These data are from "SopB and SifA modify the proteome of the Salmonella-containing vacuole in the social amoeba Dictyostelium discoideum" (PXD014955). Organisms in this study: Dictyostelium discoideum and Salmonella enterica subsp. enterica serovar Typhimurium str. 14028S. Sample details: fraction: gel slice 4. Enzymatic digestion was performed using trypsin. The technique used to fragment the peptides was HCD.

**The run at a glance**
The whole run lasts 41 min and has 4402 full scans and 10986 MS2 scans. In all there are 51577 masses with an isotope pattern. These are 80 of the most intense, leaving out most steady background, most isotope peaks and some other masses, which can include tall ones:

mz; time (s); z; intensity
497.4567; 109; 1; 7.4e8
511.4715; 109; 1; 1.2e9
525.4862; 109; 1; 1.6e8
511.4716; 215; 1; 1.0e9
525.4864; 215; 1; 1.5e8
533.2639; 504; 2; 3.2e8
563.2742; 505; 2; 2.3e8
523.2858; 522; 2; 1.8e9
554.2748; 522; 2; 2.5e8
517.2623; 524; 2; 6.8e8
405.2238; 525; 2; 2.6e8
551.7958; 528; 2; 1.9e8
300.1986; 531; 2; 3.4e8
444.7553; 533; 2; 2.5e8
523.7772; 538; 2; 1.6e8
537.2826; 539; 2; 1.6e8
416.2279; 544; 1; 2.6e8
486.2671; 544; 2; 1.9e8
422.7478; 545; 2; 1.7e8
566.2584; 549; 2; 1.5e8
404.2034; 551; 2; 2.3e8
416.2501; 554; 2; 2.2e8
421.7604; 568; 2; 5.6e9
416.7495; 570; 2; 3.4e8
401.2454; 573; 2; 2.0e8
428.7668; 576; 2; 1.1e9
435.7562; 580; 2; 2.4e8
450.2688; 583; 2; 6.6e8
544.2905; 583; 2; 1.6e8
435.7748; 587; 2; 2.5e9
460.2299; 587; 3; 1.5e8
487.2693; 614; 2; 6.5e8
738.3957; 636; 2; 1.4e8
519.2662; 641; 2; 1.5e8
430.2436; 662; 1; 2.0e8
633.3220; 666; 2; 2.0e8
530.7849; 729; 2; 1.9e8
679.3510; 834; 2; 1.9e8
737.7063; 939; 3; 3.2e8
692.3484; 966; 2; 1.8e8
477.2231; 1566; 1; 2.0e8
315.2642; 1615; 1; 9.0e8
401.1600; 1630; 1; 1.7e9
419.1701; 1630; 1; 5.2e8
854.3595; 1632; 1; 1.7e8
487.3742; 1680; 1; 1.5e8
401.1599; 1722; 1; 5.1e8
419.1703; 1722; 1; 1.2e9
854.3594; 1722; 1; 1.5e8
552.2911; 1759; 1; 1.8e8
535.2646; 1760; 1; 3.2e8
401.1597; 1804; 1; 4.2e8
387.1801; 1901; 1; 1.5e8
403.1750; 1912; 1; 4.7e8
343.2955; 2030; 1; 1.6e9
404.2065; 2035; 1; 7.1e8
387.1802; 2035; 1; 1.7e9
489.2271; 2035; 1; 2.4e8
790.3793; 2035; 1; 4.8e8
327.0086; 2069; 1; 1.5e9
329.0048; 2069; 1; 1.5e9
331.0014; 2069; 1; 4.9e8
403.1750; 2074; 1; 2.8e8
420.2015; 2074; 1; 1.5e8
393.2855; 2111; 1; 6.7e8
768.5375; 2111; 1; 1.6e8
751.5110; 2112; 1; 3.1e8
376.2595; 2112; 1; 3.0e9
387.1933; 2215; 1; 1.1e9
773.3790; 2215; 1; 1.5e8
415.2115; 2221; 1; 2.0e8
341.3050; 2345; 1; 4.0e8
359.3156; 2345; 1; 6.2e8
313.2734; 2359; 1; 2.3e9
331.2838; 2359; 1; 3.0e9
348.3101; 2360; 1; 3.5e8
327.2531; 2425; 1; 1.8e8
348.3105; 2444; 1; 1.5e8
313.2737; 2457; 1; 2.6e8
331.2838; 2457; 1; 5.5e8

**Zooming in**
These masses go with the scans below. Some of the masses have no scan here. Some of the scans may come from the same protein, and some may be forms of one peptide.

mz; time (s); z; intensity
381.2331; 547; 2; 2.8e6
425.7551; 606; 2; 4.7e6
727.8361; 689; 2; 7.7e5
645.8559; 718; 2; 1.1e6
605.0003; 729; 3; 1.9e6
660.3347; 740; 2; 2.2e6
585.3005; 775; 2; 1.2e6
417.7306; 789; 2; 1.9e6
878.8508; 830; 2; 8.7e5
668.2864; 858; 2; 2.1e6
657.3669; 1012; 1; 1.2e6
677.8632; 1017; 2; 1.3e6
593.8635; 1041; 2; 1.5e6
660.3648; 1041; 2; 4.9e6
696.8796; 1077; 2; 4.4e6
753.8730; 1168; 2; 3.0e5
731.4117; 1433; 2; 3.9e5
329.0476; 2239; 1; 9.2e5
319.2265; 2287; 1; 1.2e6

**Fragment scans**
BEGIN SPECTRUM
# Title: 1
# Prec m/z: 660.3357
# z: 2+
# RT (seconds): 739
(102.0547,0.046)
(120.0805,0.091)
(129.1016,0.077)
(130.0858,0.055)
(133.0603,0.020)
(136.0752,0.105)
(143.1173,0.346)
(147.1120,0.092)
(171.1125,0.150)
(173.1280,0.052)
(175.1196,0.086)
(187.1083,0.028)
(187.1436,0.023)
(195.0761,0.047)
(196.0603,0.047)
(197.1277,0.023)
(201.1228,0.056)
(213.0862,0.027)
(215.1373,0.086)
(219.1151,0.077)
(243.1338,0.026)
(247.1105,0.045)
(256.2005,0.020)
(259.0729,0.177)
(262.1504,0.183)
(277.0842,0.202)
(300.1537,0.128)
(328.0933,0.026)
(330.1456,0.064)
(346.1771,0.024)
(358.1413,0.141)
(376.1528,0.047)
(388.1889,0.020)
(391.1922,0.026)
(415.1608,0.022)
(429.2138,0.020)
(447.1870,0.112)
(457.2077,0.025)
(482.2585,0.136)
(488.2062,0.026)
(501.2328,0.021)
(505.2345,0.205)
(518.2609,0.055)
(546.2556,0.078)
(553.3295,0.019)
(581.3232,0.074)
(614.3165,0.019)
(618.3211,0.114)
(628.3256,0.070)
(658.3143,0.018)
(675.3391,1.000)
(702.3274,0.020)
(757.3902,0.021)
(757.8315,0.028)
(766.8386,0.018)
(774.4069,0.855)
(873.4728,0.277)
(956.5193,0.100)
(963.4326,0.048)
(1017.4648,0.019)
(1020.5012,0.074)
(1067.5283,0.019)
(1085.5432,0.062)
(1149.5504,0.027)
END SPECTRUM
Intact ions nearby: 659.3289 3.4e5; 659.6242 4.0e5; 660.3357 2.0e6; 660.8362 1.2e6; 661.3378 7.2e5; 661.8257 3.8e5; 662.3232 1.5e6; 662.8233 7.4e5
Top hit: GIEM(ox)VVGINESR
Posterior probability: 0.99
Source protein: Eukaryotic translation initiation factor 3 subunit E (eif3E, Q54CC5)
Identified fragments:
675.3391	y_6+
774.4069	y_7+
143.1173	a_2+
873.4728	y_8+
505.2345	y_4+
277.0842	internal EM(ox)
262.1504	y_2+
259.0729	internal EM(ox)-H2O
171.1125	b_2+
358.1413	internal EM(ox)V-H2O
482.2585	b_5-CH4SO+
300.1537	b_3+
618.3211	y_5+
447.1870	b_4+
215.1373	internal IE-CO
175.1196	y_1+
546.2556	b_5+
219.1151	internal M(ox)V-CO
581.3232	b_6-CH4SO+
1020.5012	y_9+
518.2609	a_5+
376.1528	internal EM(ox)V
102.0547	immonium E
247.1105	internal M(ox)V
1149.5504	y_10+
391.1922	y_3+
488.2062	y_4-NH3+
243.1338	internal IE
346.1771	internal M(ox)VV
757.3902	y_7-NH3+
658.3143	y_6-NH3+

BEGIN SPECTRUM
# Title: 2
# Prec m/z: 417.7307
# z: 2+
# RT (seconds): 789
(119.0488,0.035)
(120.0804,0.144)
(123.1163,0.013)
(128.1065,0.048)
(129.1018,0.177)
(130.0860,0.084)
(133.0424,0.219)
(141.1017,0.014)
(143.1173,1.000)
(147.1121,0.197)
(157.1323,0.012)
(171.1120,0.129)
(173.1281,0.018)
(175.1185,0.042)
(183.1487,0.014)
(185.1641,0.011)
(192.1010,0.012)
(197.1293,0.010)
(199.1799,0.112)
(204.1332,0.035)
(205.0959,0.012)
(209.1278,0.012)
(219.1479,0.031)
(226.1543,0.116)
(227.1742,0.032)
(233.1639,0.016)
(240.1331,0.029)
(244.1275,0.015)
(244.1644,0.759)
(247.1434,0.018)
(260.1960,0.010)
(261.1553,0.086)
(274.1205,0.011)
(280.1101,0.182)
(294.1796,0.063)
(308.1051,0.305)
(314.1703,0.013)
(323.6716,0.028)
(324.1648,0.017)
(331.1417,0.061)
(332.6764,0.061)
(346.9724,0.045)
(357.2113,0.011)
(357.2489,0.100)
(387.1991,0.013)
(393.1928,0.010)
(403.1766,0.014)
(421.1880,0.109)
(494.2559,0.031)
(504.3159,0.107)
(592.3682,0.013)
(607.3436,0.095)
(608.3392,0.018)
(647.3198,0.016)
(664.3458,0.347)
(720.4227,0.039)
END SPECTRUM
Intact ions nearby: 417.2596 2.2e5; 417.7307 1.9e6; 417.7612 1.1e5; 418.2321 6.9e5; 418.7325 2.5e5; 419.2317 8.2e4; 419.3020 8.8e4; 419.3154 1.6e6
Top hit: GLC(cam)FLPK
Posterior probability: 0.99
Source protein: Coronin-A (corA, P27133)
Identified fragments:
143.1173	a_2+
244.1644	y_2+
664.3458	y_5+
308.1051	internal C(cam)F
133.0424	immonium C(cam)
147.1121	y_1+
280.1101	internal C(cam)F-CO
129.1018	y_1-H2O+
120.0804	immonium F
171.1120	b_2+
226.1543	y_2-H2O+
421.1880	internal LC(cam)F
504.3159	y_4+
357.2489	y_3+
130.0860	y_1-NH3+
331.1417	b_3+
332.6764	y_5++
324.1648	y_5-NH3++
647.3198	y_5-NH3+
274.1205	internal LC(cam)

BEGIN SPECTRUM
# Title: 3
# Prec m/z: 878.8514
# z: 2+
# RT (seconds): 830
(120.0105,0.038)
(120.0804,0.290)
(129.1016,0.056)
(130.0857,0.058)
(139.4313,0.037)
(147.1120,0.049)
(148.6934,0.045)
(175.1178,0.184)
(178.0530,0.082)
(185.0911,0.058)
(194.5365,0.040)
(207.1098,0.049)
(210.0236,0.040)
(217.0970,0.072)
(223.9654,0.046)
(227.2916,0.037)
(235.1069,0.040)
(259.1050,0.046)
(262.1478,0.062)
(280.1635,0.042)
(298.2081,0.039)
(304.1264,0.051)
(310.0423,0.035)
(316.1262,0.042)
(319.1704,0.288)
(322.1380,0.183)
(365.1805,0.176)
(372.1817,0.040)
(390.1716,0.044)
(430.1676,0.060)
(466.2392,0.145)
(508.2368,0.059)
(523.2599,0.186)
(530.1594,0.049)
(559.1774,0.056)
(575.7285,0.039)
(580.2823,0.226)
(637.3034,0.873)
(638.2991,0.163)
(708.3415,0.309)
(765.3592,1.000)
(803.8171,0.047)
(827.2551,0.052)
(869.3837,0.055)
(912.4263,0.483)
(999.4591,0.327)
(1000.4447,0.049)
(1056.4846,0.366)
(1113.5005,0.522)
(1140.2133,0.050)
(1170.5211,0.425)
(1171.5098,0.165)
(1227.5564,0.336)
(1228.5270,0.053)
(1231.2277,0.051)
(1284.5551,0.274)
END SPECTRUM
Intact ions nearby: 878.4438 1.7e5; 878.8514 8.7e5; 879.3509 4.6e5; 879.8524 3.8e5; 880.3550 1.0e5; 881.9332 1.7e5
Top hit: unknown

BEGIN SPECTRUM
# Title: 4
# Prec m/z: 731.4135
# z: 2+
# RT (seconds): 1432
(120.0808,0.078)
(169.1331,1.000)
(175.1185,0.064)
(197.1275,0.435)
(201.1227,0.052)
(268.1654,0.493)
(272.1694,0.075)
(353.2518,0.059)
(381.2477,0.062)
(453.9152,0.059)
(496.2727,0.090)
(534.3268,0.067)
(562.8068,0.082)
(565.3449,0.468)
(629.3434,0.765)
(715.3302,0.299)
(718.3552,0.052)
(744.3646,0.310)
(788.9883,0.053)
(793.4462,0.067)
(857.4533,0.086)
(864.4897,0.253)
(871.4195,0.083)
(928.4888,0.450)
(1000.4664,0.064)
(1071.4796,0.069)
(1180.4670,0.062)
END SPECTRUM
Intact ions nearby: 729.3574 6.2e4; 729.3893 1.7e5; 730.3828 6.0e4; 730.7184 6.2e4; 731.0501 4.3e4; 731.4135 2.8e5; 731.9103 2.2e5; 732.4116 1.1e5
Top hit: (pyro)-QLIPVALDPIM(ox)PR
Posterior probability: 0.99
Source protein: Uncharacterized protein (DDB_G0287833, Q54JR7)
Identified fragments:
629.3434	y_5+
268.1654	internal PVA
565.3449	y_5-CH4SO+
928.4888	y_8+
197.1275	a_2+
744.3646	y_6+
864.4897	y_8-CH4SO+
496.2727	internal PVALD
857.4533	y_7+
562.8068	y_10++
272.1694	y_2+
534.3268	b_5+
175.1185	y_1+
381.2477	internal IPVA

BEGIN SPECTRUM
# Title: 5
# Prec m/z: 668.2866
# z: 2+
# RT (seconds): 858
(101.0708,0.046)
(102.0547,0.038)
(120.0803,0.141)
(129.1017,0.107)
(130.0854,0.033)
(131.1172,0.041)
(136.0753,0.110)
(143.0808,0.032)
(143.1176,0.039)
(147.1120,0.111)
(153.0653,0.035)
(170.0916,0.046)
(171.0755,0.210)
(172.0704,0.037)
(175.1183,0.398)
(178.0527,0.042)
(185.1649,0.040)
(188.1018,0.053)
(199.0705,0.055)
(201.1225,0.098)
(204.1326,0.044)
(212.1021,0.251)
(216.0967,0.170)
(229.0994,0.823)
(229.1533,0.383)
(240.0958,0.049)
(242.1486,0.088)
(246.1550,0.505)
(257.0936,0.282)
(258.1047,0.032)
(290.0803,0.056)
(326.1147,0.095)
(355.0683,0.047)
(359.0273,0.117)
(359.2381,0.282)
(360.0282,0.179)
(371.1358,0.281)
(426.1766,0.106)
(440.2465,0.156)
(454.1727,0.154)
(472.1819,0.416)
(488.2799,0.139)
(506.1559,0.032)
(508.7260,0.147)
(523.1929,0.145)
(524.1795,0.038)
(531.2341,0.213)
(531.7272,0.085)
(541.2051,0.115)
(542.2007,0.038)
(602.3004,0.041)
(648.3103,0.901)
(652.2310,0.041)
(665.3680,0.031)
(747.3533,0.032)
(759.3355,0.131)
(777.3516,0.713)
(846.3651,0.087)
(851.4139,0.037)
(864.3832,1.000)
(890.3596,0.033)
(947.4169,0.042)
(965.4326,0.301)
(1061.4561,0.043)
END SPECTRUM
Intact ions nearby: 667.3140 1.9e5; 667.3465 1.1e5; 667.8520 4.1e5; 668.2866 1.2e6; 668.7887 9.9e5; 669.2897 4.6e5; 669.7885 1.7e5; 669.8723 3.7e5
Top hit: C(pyrocam)LNTSEC(cam)EIAR
Posterior probability: 0.75
Source protein: Coronin-A (corA, P27133), if the peptide is right
Identified fragments:
864.3832	y_7+
648.3103	y_5+
229.0994	a_2+
777.3516	y_6+
246.1550	y_2+
472.1819	b_4+
175.1183	y_1+
965.4326	y_8+
257.0936	b_2+
359.2381	y_3+
371.1358	b_3+
531.2341	y_9-H2O++
216.0967	internal NT
454.1727	b_4-H2O+
488.2799	y_4+
759.3355	y_6-H2O+
541.2051	b_5-H2O+
846.3651	y_7-H2O+
531.7272	y_9-NH3++
290.0803	internal EC(cam)
188.1018	internal NT-CO
1061.4561	y_9-H2O+
947.4169	y_8-H2O+
102.0547	immonium E
506.1559	internal SEC(cam)E

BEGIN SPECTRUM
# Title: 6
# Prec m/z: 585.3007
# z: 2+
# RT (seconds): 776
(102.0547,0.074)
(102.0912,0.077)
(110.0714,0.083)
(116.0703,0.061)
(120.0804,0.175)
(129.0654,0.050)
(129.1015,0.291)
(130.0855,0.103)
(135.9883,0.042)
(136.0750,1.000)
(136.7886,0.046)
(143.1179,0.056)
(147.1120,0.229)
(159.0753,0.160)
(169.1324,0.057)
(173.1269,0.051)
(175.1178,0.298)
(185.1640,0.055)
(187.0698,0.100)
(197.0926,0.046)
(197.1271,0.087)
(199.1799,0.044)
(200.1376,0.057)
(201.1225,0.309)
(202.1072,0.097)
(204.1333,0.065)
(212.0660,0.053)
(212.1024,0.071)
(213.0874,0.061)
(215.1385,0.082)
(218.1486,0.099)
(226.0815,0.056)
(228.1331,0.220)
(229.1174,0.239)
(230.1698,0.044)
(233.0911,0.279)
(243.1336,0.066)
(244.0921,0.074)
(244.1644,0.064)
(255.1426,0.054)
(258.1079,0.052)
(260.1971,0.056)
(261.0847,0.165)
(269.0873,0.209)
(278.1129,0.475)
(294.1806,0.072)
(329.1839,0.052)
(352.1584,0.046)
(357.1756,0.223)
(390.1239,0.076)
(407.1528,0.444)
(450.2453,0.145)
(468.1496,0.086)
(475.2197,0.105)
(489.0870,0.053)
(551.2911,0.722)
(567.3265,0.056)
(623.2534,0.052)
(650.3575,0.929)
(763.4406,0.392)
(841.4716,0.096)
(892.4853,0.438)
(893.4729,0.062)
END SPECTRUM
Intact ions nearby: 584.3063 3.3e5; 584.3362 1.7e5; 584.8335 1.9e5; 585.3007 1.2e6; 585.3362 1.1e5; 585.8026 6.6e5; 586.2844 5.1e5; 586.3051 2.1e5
Top hit: YNELVTGAFR
Posterior probability: 0.99
Source protein: Cullin-1 (culA, O60999)
Identified fragments:
136.0750	immonium Y
650.3575	y_6+
551.2911	y_5+
278.1129	b_2+
407.1528	b_3+
892.4853	y_8+
763.4406	y_7+
201.1225	internal VT
175.1178	y_1+
357.1756	internal NEL
120.0804	immonium F
261.0847	b_2-NH3+
159.0753	internal TG
450.2453	y_4+
215.1385	internal EL-CO
390.1239	b_3-NH3+
102.0547	immonium E
244.0921	internal NE
243.1336	internal EL
226.0815	internal NE-H2O
173.1269	internal VT-CO
129.0654	internal GA

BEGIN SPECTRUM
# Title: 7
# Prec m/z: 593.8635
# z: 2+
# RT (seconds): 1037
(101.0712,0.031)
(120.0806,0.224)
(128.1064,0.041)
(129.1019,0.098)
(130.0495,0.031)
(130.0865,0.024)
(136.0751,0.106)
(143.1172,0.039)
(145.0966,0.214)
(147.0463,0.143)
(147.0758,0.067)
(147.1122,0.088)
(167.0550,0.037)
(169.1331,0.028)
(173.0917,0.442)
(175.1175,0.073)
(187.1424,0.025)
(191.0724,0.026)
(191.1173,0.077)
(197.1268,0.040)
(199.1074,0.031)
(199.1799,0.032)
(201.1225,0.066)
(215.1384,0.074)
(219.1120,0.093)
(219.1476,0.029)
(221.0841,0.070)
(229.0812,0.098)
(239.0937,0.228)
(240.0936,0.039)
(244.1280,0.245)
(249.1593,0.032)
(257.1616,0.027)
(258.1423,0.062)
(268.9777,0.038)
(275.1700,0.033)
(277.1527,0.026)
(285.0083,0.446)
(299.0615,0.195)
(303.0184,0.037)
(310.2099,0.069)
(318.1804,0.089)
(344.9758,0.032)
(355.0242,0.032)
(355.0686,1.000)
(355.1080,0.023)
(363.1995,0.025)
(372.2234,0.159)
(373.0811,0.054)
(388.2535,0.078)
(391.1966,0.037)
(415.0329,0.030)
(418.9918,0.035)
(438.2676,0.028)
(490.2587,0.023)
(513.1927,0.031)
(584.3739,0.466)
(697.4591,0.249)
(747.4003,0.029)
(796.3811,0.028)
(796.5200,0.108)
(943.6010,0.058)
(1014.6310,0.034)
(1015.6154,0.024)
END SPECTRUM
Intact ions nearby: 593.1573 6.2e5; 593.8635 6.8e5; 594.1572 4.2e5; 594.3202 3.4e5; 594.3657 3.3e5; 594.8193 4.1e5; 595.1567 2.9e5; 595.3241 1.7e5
Top hit: TAAFVIPVLQK
Posterior probability: 0.99
Source protein: Probable ATP-dependent RNA helicase ddx47 (ddx47, Q54VT4)
Identified fragments:
584.3739	y_5+
173.0917	b_2+
697.4591	y_6+
244.1280	b_3+
120.0806	immonium F
145.0966	a_2+
796.5200	y_7+
129.1019	y_1-H2O+
318.1804	internal AFV
147.1122	y_1+
388.2535	y_3+
310.2099	internal VIP
258.1423	y_2-NH3+
943.6010	y_8+
391.1966	b_4+
1014.6310	y_9+
275.1700	y_2+
101.0712	immonium Q
438.2676	internal PVLQ
257.1616	y_2-H2O+
363.1995	a_4+
130.0865	y_1-NH3+
490.2587	b_5+

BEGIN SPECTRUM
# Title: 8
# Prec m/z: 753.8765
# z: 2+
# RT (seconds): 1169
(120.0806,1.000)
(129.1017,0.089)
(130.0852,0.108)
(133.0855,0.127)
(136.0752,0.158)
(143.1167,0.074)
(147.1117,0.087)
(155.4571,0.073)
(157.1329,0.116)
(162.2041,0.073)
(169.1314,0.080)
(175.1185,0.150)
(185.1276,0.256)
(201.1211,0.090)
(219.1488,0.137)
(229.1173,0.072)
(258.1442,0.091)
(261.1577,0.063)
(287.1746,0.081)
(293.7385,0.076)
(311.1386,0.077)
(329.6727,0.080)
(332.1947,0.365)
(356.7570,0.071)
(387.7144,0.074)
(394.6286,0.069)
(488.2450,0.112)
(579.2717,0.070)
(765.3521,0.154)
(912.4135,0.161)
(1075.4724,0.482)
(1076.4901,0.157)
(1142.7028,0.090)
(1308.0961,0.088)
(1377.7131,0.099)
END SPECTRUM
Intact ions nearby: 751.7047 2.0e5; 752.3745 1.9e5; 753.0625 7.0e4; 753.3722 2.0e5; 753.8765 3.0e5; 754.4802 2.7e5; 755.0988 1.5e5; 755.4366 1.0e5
Top hit: ALFVYFYNPESR at M+1
Posterior probability: 0.99
Source protein: Eukaryotic translation initiation factor 3 subunit E (eif3E, Q54CC5)
Identified fragments:
120.0806	immonium F
1075.4724	y_8+
332.1947	b_3+
185.1276	b_2+
912.4135	y_7+
136.0752	immonium Y
765.3521	y_6+
175.1185	y_1+
157.1329	a_2+
488.2450	y_4+
311.1386	internal YF
579.2717	y_9-NH3++
261.1577	internal LF

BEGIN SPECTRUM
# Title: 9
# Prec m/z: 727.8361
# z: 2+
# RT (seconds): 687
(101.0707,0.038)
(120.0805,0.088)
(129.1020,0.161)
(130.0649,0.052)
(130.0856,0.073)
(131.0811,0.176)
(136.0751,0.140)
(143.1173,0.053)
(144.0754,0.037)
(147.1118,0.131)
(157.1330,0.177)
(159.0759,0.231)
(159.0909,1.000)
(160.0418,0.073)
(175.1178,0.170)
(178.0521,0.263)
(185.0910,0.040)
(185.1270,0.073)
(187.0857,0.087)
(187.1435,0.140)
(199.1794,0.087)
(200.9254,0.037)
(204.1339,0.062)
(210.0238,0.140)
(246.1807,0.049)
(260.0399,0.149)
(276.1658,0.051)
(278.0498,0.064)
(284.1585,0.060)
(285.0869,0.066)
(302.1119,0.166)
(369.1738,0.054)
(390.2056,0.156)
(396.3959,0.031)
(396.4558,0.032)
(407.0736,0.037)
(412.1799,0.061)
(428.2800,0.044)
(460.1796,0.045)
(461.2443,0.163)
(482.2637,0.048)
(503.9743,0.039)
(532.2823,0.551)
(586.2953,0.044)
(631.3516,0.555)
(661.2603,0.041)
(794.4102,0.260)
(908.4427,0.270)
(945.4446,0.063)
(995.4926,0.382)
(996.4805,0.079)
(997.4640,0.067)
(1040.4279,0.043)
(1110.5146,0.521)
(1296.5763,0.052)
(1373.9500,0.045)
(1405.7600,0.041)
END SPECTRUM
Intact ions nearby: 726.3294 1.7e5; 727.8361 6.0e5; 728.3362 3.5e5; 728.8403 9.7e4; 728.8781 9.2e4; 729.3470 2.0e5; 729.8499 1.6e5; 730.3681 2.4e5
Top hit: SAWDSNYVAANTR
Posterior probability: 0.99
Source protein: Coronin-A (corA, P27133)
Identified fragments:
159.0909	immonium W
631.3516	y_6+
532.2823	y_5+
1110.5146	y_10+
995.4926	y_9+
908.4427	y_8+
794.4102	y_7+
159.0759	b_2+
131.0811	a_2+
175.1178	y_1+
302.1119	internal WD
461.2443	y_4+
390.2056	y_3+
136.0751	immonium Y
1296.5763	y_11+
276.1658	y_2+
460.1796	b_4+
661.2603	b_6+

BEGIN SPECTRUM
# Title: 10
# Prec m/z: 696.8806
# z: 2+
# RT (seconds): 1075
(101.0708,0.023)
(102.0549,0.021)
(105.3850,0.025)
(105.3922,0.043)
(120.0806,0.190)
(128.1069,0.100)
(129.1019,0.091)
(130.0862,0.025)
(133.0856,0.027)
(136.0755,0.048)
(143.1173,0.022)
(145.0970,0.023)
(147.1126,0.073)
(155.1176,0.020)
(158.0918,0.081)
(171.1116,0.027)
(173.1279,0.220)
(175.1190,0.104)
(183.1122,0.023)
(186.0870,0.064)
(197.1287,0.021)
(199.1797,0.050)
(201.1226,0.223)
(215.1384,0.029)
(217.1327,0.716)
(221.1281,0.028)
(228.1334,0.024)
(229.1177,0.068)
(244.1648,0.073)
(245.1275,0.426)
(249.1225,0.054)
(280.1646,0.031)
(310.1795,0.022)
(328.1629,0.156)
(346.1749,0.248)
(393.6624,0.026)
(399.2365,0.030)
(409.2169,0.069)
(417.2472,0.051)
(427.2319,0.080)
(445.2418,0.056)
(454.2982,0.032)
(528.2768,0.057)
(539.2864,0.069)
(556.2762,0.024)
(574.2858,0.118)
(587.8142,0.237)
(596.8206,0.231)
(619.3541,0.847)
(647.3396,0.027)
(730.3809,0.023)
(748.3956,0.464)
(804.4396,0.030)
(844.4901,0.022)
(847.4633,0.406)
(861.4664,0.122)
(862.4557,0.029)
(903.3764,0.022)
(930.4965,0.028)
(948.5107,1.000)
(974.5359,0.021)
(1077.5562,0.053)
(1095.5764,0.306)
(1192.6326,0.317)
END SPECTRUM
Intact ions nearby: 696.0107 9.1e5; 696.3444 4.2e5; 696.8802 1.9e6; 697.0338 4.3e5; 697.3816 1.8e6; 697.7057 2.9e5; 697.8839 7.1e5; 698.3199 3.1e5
Top hit: VTPFTVEPISFR
Posterior probability: 0.99
Source protein: Coronin-A (corA, P27133)
Identified fragments:
948.5107	y_8+
619.3541	y_5+
217.1327	internal PF-CO
748.3956	y_6+
245.1275	internal PF
847.4633	y_7+
1192.6326	y_10+
1095.5764	y_9+
346.1749	internal TPF
587.8142	y_10-H2O++
596.8206	y_10++
201.1226	b_2+
173.1279	a_2+
120.0806	immonium F
328.1629	internal TPF-H2O
574.2858	internal PFTVE
175.1190	y_1+
158.0918	y_1-NH3+
427.2319	b_4-H2O+
409.2169	y_3+
539.2864	y_9-H2O++
229.1177	internal VE
528.2768	b_5-H2O+
445.2418	b_4+
249.1225	internal FT
417.2472	a_4+
280.1646	b_3-H2O+
930.4965	y_8-H2O+
221.1281	internal FT-CO
647.3396	y_11++
183.1122	b_2-H2O+
730.3809	y_6-H2O+
102.0549	immonium E

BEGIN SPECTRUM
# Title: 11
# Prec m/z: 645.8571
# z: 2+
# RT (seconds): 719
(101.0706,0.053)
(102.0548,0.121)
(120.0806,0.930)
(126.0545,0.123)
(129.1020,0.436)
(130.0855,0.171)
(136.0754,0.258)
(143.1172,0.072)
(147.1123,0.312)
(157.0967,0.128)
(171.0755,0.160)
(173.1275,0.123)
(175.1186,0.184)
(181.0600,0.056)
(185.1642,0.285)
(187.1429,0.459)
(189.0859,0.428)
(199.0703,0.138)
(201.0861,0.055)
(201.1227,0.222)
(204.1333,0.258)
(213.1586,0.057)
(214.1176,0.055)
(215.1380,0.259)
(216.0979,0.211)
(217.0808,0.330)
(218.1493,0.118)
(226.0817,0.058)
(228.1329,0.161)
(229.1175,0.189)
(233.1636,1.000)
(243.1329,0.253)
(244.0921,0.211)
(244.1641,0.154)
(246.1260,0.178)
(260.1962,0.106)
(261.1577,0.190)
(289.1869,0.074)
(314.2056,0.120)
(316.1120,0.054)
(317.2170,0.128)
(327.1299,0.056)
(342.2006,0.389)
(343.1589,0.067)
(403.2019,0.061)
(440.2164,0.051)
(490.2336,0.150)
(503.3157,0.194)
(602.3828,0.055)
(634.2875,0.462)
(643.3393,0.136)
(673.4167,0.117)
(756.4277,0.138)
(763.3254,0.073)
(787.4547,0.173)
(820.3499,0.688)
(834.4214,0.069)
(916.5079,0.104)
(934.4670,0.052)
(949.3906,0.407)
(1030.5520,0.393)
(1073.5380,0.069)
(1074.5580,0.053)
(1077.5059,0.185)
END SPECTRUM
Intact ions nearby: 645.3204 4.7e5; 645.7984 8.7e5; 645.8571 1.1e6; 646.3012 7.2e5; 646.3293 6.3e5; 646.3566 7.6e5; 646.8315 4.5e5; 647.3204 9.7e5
Top hit: FINENAVTIAAK
Posterior probability: 0.99
Source protein: Cullin-1 (culA, O60999)
Identified fragments:
233.1636	a_2+
120.0806	immonium F
129.1020	y_1-H2O+
1030.5520	y_10+
147.1123	y_1+
201.1227	y_2-NH3+
503.3157	y_5+
261.1577	b_2+
787.4547	y_8+
130.0855	y_1-NH3+
102.0548	immonium E
314.2056	internal VTI
218.1493	y_2+
673.4167	y_7+
916.5079	y_9+
289.1869	y_3+
602.3828	y_6+

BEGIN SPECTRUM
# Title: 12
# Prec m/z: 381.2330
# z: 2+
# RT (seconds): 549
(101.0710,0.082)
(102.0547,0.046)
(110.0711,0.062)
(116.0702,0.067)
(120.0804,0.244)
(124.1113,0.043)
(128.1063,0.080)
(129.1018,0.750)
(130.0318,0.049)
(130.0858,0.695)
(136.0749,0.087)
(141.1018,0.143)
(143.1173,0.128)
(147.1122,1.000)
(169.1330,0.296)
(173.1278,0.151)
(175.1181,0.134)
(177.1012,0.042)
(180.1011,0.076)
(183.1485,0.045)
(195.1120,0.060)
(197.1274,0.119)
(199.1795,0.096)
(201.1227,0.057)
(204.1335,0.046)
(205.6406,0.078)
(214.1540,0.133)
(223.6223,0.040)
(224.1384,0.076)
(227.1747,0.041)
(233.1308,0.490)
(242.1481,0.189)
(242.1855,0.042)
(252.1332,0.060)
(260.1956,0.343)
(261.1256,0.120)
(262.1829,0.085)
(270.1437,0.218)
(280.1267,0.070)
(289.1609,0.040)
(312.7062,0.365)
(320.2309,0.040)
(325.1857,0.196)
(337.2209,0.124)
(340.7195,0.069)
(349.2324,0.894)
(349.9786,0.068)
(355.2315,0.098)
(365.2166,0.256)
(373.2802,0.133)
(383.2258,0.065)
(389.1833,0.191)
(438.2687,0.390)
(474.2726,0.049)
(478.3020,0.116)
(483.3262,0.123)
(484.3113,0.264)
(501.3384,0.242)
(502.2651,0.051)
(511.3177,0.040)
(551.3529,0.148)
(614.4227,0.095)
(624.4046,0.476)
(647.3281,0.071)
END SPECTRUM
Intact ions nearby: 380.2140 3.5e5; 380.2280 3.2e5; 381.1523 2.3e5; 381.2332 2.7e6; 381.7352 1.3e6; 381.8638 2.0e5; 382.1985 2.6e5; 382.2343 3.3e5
Top hit: M(ox)LAGLLK
Posterior probability: 0.95
Source protein: Probable multidrug ABC transporter ATP-binding protein YbhF (ybhF, A0A0F6AYX1, Salmonella typhimurium)
Identified fragments:
147.1122	y_1+
349.2324	parent-CH4SO++
129.1018	y_1-H2O+
130.0858	y_1-NH3+
233.1308	a_2+
438.2687	b_5-CH4SO+
260.1956	y_2+
484.3113	y_5-NH3+
501.3384	y_5+
325.1857	b_4-CH4SO+
389.1833	b_4+
242.1481	internal LAG
551.3529	b_6-CH4SO+
373.2802	y_3+
261.1256	b_2+
197.1274	b_2-CH4SO+
355.2315	internal LAGL
614.4227	y_6+
502.2651	b_5+
474.2726	a_5+
242.1855	y_2-H2O+

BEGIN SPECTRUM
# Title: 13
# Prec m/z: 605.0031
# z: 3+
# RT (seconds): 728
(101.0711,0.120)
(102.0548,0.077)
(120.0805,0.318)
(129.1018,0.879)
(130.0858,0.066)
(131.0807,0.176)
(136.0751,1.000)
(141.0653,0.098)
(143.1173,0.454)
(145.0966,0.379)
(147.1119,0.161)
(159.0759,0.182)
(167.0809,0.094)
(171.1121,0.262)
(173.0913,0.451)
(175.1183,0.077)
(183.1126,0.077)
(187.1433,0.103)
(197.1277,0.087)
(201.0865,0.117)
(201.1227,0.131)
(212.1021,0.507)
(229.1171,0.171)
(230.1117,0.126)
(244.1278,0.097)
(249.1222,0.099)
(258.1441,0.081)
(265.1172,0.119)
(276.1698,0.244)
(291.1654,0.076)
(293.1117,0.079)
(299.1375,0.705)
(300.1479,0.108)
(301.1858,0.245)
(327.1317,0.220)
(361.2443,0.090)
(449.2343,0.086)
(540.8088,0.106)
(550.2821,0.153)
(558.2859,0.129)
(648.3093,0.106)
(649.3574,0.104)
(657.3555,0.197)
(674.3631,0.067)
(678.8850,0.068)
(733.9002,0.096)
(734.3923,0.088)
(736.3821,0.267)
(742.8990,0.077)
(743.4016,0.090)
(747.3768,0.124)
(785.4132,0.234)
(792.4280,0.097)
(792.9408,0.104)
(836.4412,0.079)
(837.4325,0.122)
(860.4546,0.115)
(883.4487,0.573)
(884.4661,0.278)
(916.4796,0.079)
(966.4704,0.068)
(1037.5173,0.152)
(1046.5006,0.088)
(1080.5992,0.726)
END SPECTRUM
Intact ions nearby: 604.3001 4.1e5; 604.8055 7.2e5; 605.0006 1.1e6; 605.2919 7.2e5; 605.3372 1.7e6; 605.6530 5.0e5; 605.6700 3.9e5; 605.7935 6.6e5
Top hit: ASAVEFKPVVQVQEGPK
Posterior probability: 0.90
Source protein: Coronin-A (corA, P27133)
Identified fragments:
129.1018	y_1-H2O+
1080.5992	y_10+
212.1021	b_3-H2O+
120.0805	immonium F
884.4661	y_8+
301.1858	y_3+
785.4132	y_7+
657.3555	y_6+
159.0759	b_2+
131.0807	a_2+
147.1119	y_1+
558.2859	y_5+
230.1117	b_3+
101.0711	immonium Q
540.8088	y_10++
141.0653	b_2-H2O+
792.4280	y_14++
733.9002	y_13-H2O++
743.4016	y_13++ 13C
734.3923	y_13-NH3++
258.1441	internal SAV
742.8990	y_13++
102.0548	immonium E
130.0858	y_1-NH3+

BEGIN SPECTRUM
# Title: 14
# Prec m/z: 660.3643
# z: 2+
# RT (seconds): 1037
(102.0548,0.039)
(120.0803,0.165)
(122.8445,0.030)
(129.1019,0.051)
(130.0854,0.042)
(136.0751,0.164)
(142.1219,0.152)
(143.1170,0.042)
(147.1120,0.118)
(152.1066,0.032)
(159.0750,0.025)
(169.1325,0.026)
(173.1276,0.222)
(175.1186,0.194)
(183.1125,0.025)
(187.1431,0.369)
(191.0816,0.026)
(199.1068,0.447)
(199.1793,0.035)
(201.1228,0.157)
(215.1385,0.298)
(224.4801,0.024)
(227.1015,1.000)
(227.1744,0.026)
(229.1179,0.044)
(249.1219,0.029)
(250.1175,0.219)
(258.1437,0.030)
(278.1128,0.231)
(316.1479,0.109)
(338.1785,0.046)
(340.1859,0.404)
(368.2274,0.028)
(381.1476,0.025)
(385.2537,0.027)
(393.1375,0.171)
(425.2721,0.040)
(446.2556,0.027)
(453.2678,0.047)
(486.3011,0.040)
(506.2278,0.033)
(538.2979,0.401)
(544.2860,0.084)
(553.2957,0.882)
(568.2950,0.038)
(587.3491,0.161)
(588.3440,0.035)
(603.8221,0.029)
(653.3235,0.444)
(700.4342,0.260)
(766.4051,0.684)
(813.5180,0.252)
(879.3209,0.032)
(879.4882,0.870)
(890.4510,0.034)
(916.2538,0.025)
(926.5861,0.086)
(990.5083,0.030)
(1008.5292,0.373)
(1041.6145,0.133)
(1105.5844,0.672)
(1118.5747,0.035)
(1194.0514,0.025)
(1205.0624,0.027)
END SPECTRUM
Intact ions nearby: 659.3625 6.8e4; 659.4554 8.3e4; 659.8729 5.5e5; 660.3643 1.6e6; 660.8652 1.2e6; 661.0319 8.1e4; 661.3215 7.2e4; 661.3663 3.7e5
Top hit: ITPEILDSIYR
Posterior probability: 0.99
Source protein: Eukaryotic translation initiation factor 3 subunit E (eif3E, Q54CC5)
Identified fragments:
227.1015	internal PE
553.2957	y_9++
879.4882	y_7+
766.4051	y_6+
1105.5844	y_9+
199.1068	internal TP
653.3235	y_5+
340.1859	internal PEI
538.2979	y_4+
1008.5292	y_8+
187.1431	a_2+
215.1385	b_2+
173.1276	internal SI-CO
175.1186	y_1+
136.0751	immonium Y
201.1228	internal SI
316.1479	internal LDS
544.2860	y_9-H2O++
453.2678	internal PEIL
338.1785	y_2+
229.1179	internal LD
102.0548	immonium E
568.2950	internal PEILD
199.1793	internal IL-CO
603.8221	y_10++
227.1744	internal IL
183.1125	internal SI-H2O
Further peaks fit a co-eluting peptide: NYDILITTPLR (2+), giving b_2+ 278.1128, y_3+ 385.2537, b_3+ 393.1375, y_4+ 486.3011, y_5+ 587.3491, y_6+ 700.4342, y_7+ 813.5180

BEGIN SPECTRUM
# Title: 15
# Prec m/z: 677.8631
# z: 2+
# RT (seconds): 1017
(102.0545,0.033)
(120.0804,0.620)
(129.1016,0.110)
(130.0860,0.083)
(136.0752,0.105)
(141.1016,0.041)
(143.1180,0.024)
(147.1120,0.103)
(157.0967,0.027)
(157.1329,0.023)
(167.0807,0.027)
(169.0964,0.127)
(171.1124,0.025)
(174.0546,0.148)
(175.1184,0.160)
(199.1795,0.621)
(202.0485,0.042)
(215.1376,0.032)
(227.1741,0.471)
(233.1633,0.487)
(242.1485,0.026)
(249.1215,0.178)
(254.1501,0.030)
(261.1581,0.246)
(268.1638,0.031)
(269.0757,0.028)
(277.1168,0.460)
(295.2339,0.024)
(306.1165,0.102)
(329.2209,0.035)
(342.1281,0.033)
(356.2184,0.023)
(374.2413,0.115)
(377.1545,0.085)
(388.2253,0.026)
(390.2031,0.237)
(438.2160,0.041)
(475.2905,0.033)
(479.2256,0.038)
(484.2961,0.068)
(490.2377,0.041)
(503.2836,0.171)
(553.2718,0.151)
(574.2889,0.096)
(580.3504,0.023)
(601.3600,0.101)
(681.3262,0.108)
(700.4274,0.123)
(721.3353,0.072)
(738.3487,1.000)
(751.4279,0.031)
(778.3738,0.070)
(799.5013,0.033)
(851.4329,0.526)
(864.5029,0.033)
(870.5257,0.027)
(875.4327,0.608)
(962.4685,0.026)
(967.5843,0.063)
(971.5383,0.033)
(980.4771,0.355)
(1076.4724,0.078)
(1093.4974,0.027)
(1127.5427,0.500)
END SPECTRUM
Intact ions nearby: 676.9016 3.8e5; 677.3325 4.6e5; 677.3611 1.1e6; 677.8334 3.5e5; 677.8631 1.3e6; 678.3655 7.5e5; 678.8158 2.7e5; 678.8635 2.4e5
Top hit: LLFEIGQYGSAR at M+1
Posterior probability: 0.99
Source protein: Eukaryotic translation initiation factor 3 subunit E (eif3E, Q54CC5)
Identified fragments:
738.3487	y_7+
199.1795	a_2+
120.0804	immonium F
851.4329	y_8+
1127.5427	y_10+
233.1633	internal LF-CO
227.1741	b_2+
277.1168	internal FE
980.4771	y_9+
261.1581	internal LF
390.2031	y_4+
249.1215	internal FE-CO
503.2836	b_4+
175.1184	y_1+
553.2718	y_5+
374.2413	b_3+
681.3262	y_6+
136.0752	immonium Y
102.0545	immonium E
475.2905	a_4+
962.4685	y_9-H2O+
171.1124	internal IG
143.1180	internal IG-CO

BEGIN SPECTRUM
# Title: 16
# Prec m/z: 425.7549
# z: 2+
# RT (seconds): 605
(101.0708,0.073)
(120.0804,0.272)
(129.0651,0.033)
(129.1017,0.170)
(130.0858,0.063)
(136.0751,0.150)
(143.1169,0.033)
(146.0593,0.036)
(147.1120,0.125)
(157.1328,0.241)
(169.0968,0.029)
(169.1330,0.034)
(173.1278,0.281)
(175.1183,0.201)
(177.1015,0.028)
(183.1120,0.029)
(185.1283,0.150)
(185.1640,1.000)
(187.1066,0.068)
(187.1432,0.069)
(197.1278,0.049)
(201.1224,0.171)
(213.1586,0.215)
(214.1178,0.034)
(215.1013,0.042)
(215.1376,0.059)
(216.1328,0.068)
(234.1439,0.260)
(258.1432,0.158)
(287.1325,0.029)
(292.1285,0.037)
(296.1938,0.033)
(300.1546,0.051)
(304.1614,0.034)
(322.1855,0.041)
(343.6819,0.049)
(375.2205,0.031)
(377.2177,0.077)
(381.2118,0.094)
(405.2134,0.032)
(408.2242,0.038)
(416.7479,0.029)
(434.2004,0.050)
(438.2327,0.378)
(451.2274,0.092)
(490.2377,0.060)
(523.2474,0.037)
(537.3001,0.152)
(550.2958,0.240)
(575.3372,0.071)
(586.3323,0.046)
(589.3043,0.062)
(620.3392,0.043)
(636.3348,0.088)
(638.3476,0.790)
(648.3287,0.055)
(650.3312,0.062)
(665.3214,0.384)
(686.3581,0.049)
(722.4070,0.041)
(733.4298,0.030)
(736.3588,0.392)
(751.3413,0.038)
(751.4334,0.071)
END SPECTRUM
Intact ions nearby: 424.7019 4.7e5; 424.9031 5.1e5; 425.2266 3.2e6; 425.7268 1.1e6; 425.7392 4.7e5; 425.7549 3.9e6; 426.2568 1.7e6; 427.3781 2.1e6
Top hit: VITVGFSK
Posterior probability: 0.99
Source protein: Coronin-A (corA, P27133)
Identified fragments:
185.1640	a_2+
638.3476	y_6+
438.2327	y_4+
173.1278	internal TV-CO
120.0804	immonium F
234.1439	y_2+
213.1586	b_2+
201.1224	internal TV
129.1017	y_1-H2O+
258.1432	internal TVG
537.3001	y_5+
147.1120	y_1+
381.2118	y_3+
751.4334	y_7+
187.1432	internal IT-CO
216.1328	y_2-H2O+
130.0858	y_1-NH3+
215.1376	internal IT
197.1278	internal IT-H2O
620.3392	y_6-H2O+
292.1285	internal GFS
304.1614	internal VGF
296.1938	b_3-H2O+
405.2134	internal TVGF
416.7479	parent-H2O++
183.1120	internal TV-H2O

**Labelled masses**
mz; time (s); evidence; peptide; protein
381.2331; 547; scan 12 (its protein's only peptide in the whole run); M(ox)LAGLLK; ybhF (rests on one peptide)
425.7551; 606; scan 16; VITVGFSK; corA
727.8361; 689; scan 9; SAWDSNYVAANTR; corA
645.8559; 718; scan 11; FINENAVTIAAK; culA
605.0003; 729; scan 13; ASAVEFKPVVQVQEGPK; corA
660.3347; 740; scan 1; GIEM(ox)VVGINESR; eif3E
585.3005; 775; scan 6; YNELVTGAFR; culA
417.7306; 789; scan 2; GLC(cam)FLPK; corA
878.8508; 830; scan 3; unassigned; -
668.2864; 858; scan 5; C(pyrocam)LNTSEC(cam)EIAR (uncertain); corA, if the peptide is right
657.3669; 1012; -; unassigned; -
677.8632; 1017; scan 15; LLFEIGQYGSAR at M+1; eif3E
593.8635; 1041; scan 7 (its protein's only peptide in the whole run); TAAFVIPVLQK; ddx47 (rests on one peptide)
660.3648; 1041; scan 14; ITPEILDSIYR; eif3E
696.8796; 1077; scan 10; VTPFTVEPISFR; corA
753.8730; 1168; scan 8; ALFVYFYNPESR at M+1; eif3E
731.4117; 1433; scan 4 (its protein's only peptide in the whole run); (pyro)-QLIPVALDPIM(ox)PR; Uncharacterized protein (Q54JR7) (rests on one peptide)
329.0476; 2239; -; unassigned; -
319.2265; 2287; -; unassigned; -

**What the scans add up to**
- Scans 1, 8, 14 and 15: 4 peptides of Eukaryotic translation initiation factor 3 subunit E (eif3E, Q54CC5). These scans cover residues 163-173, 177-188, 258-269 and 456-467 of its 525 residues.
- Scans 2, 9, 10, 13 and 16: 5 peptides of Coronin-A (corA, P27133). These scans cover residues 32-44, 228-235, 312-318, 334-345 and 394-410 of its 445 residues. Scan 5 may belong here too.
- Scans 6 and 11: 2 peptides of Cullin-1 (culA, O60999). These scans cover residues 368-377 and 393-404 of its 770 residues.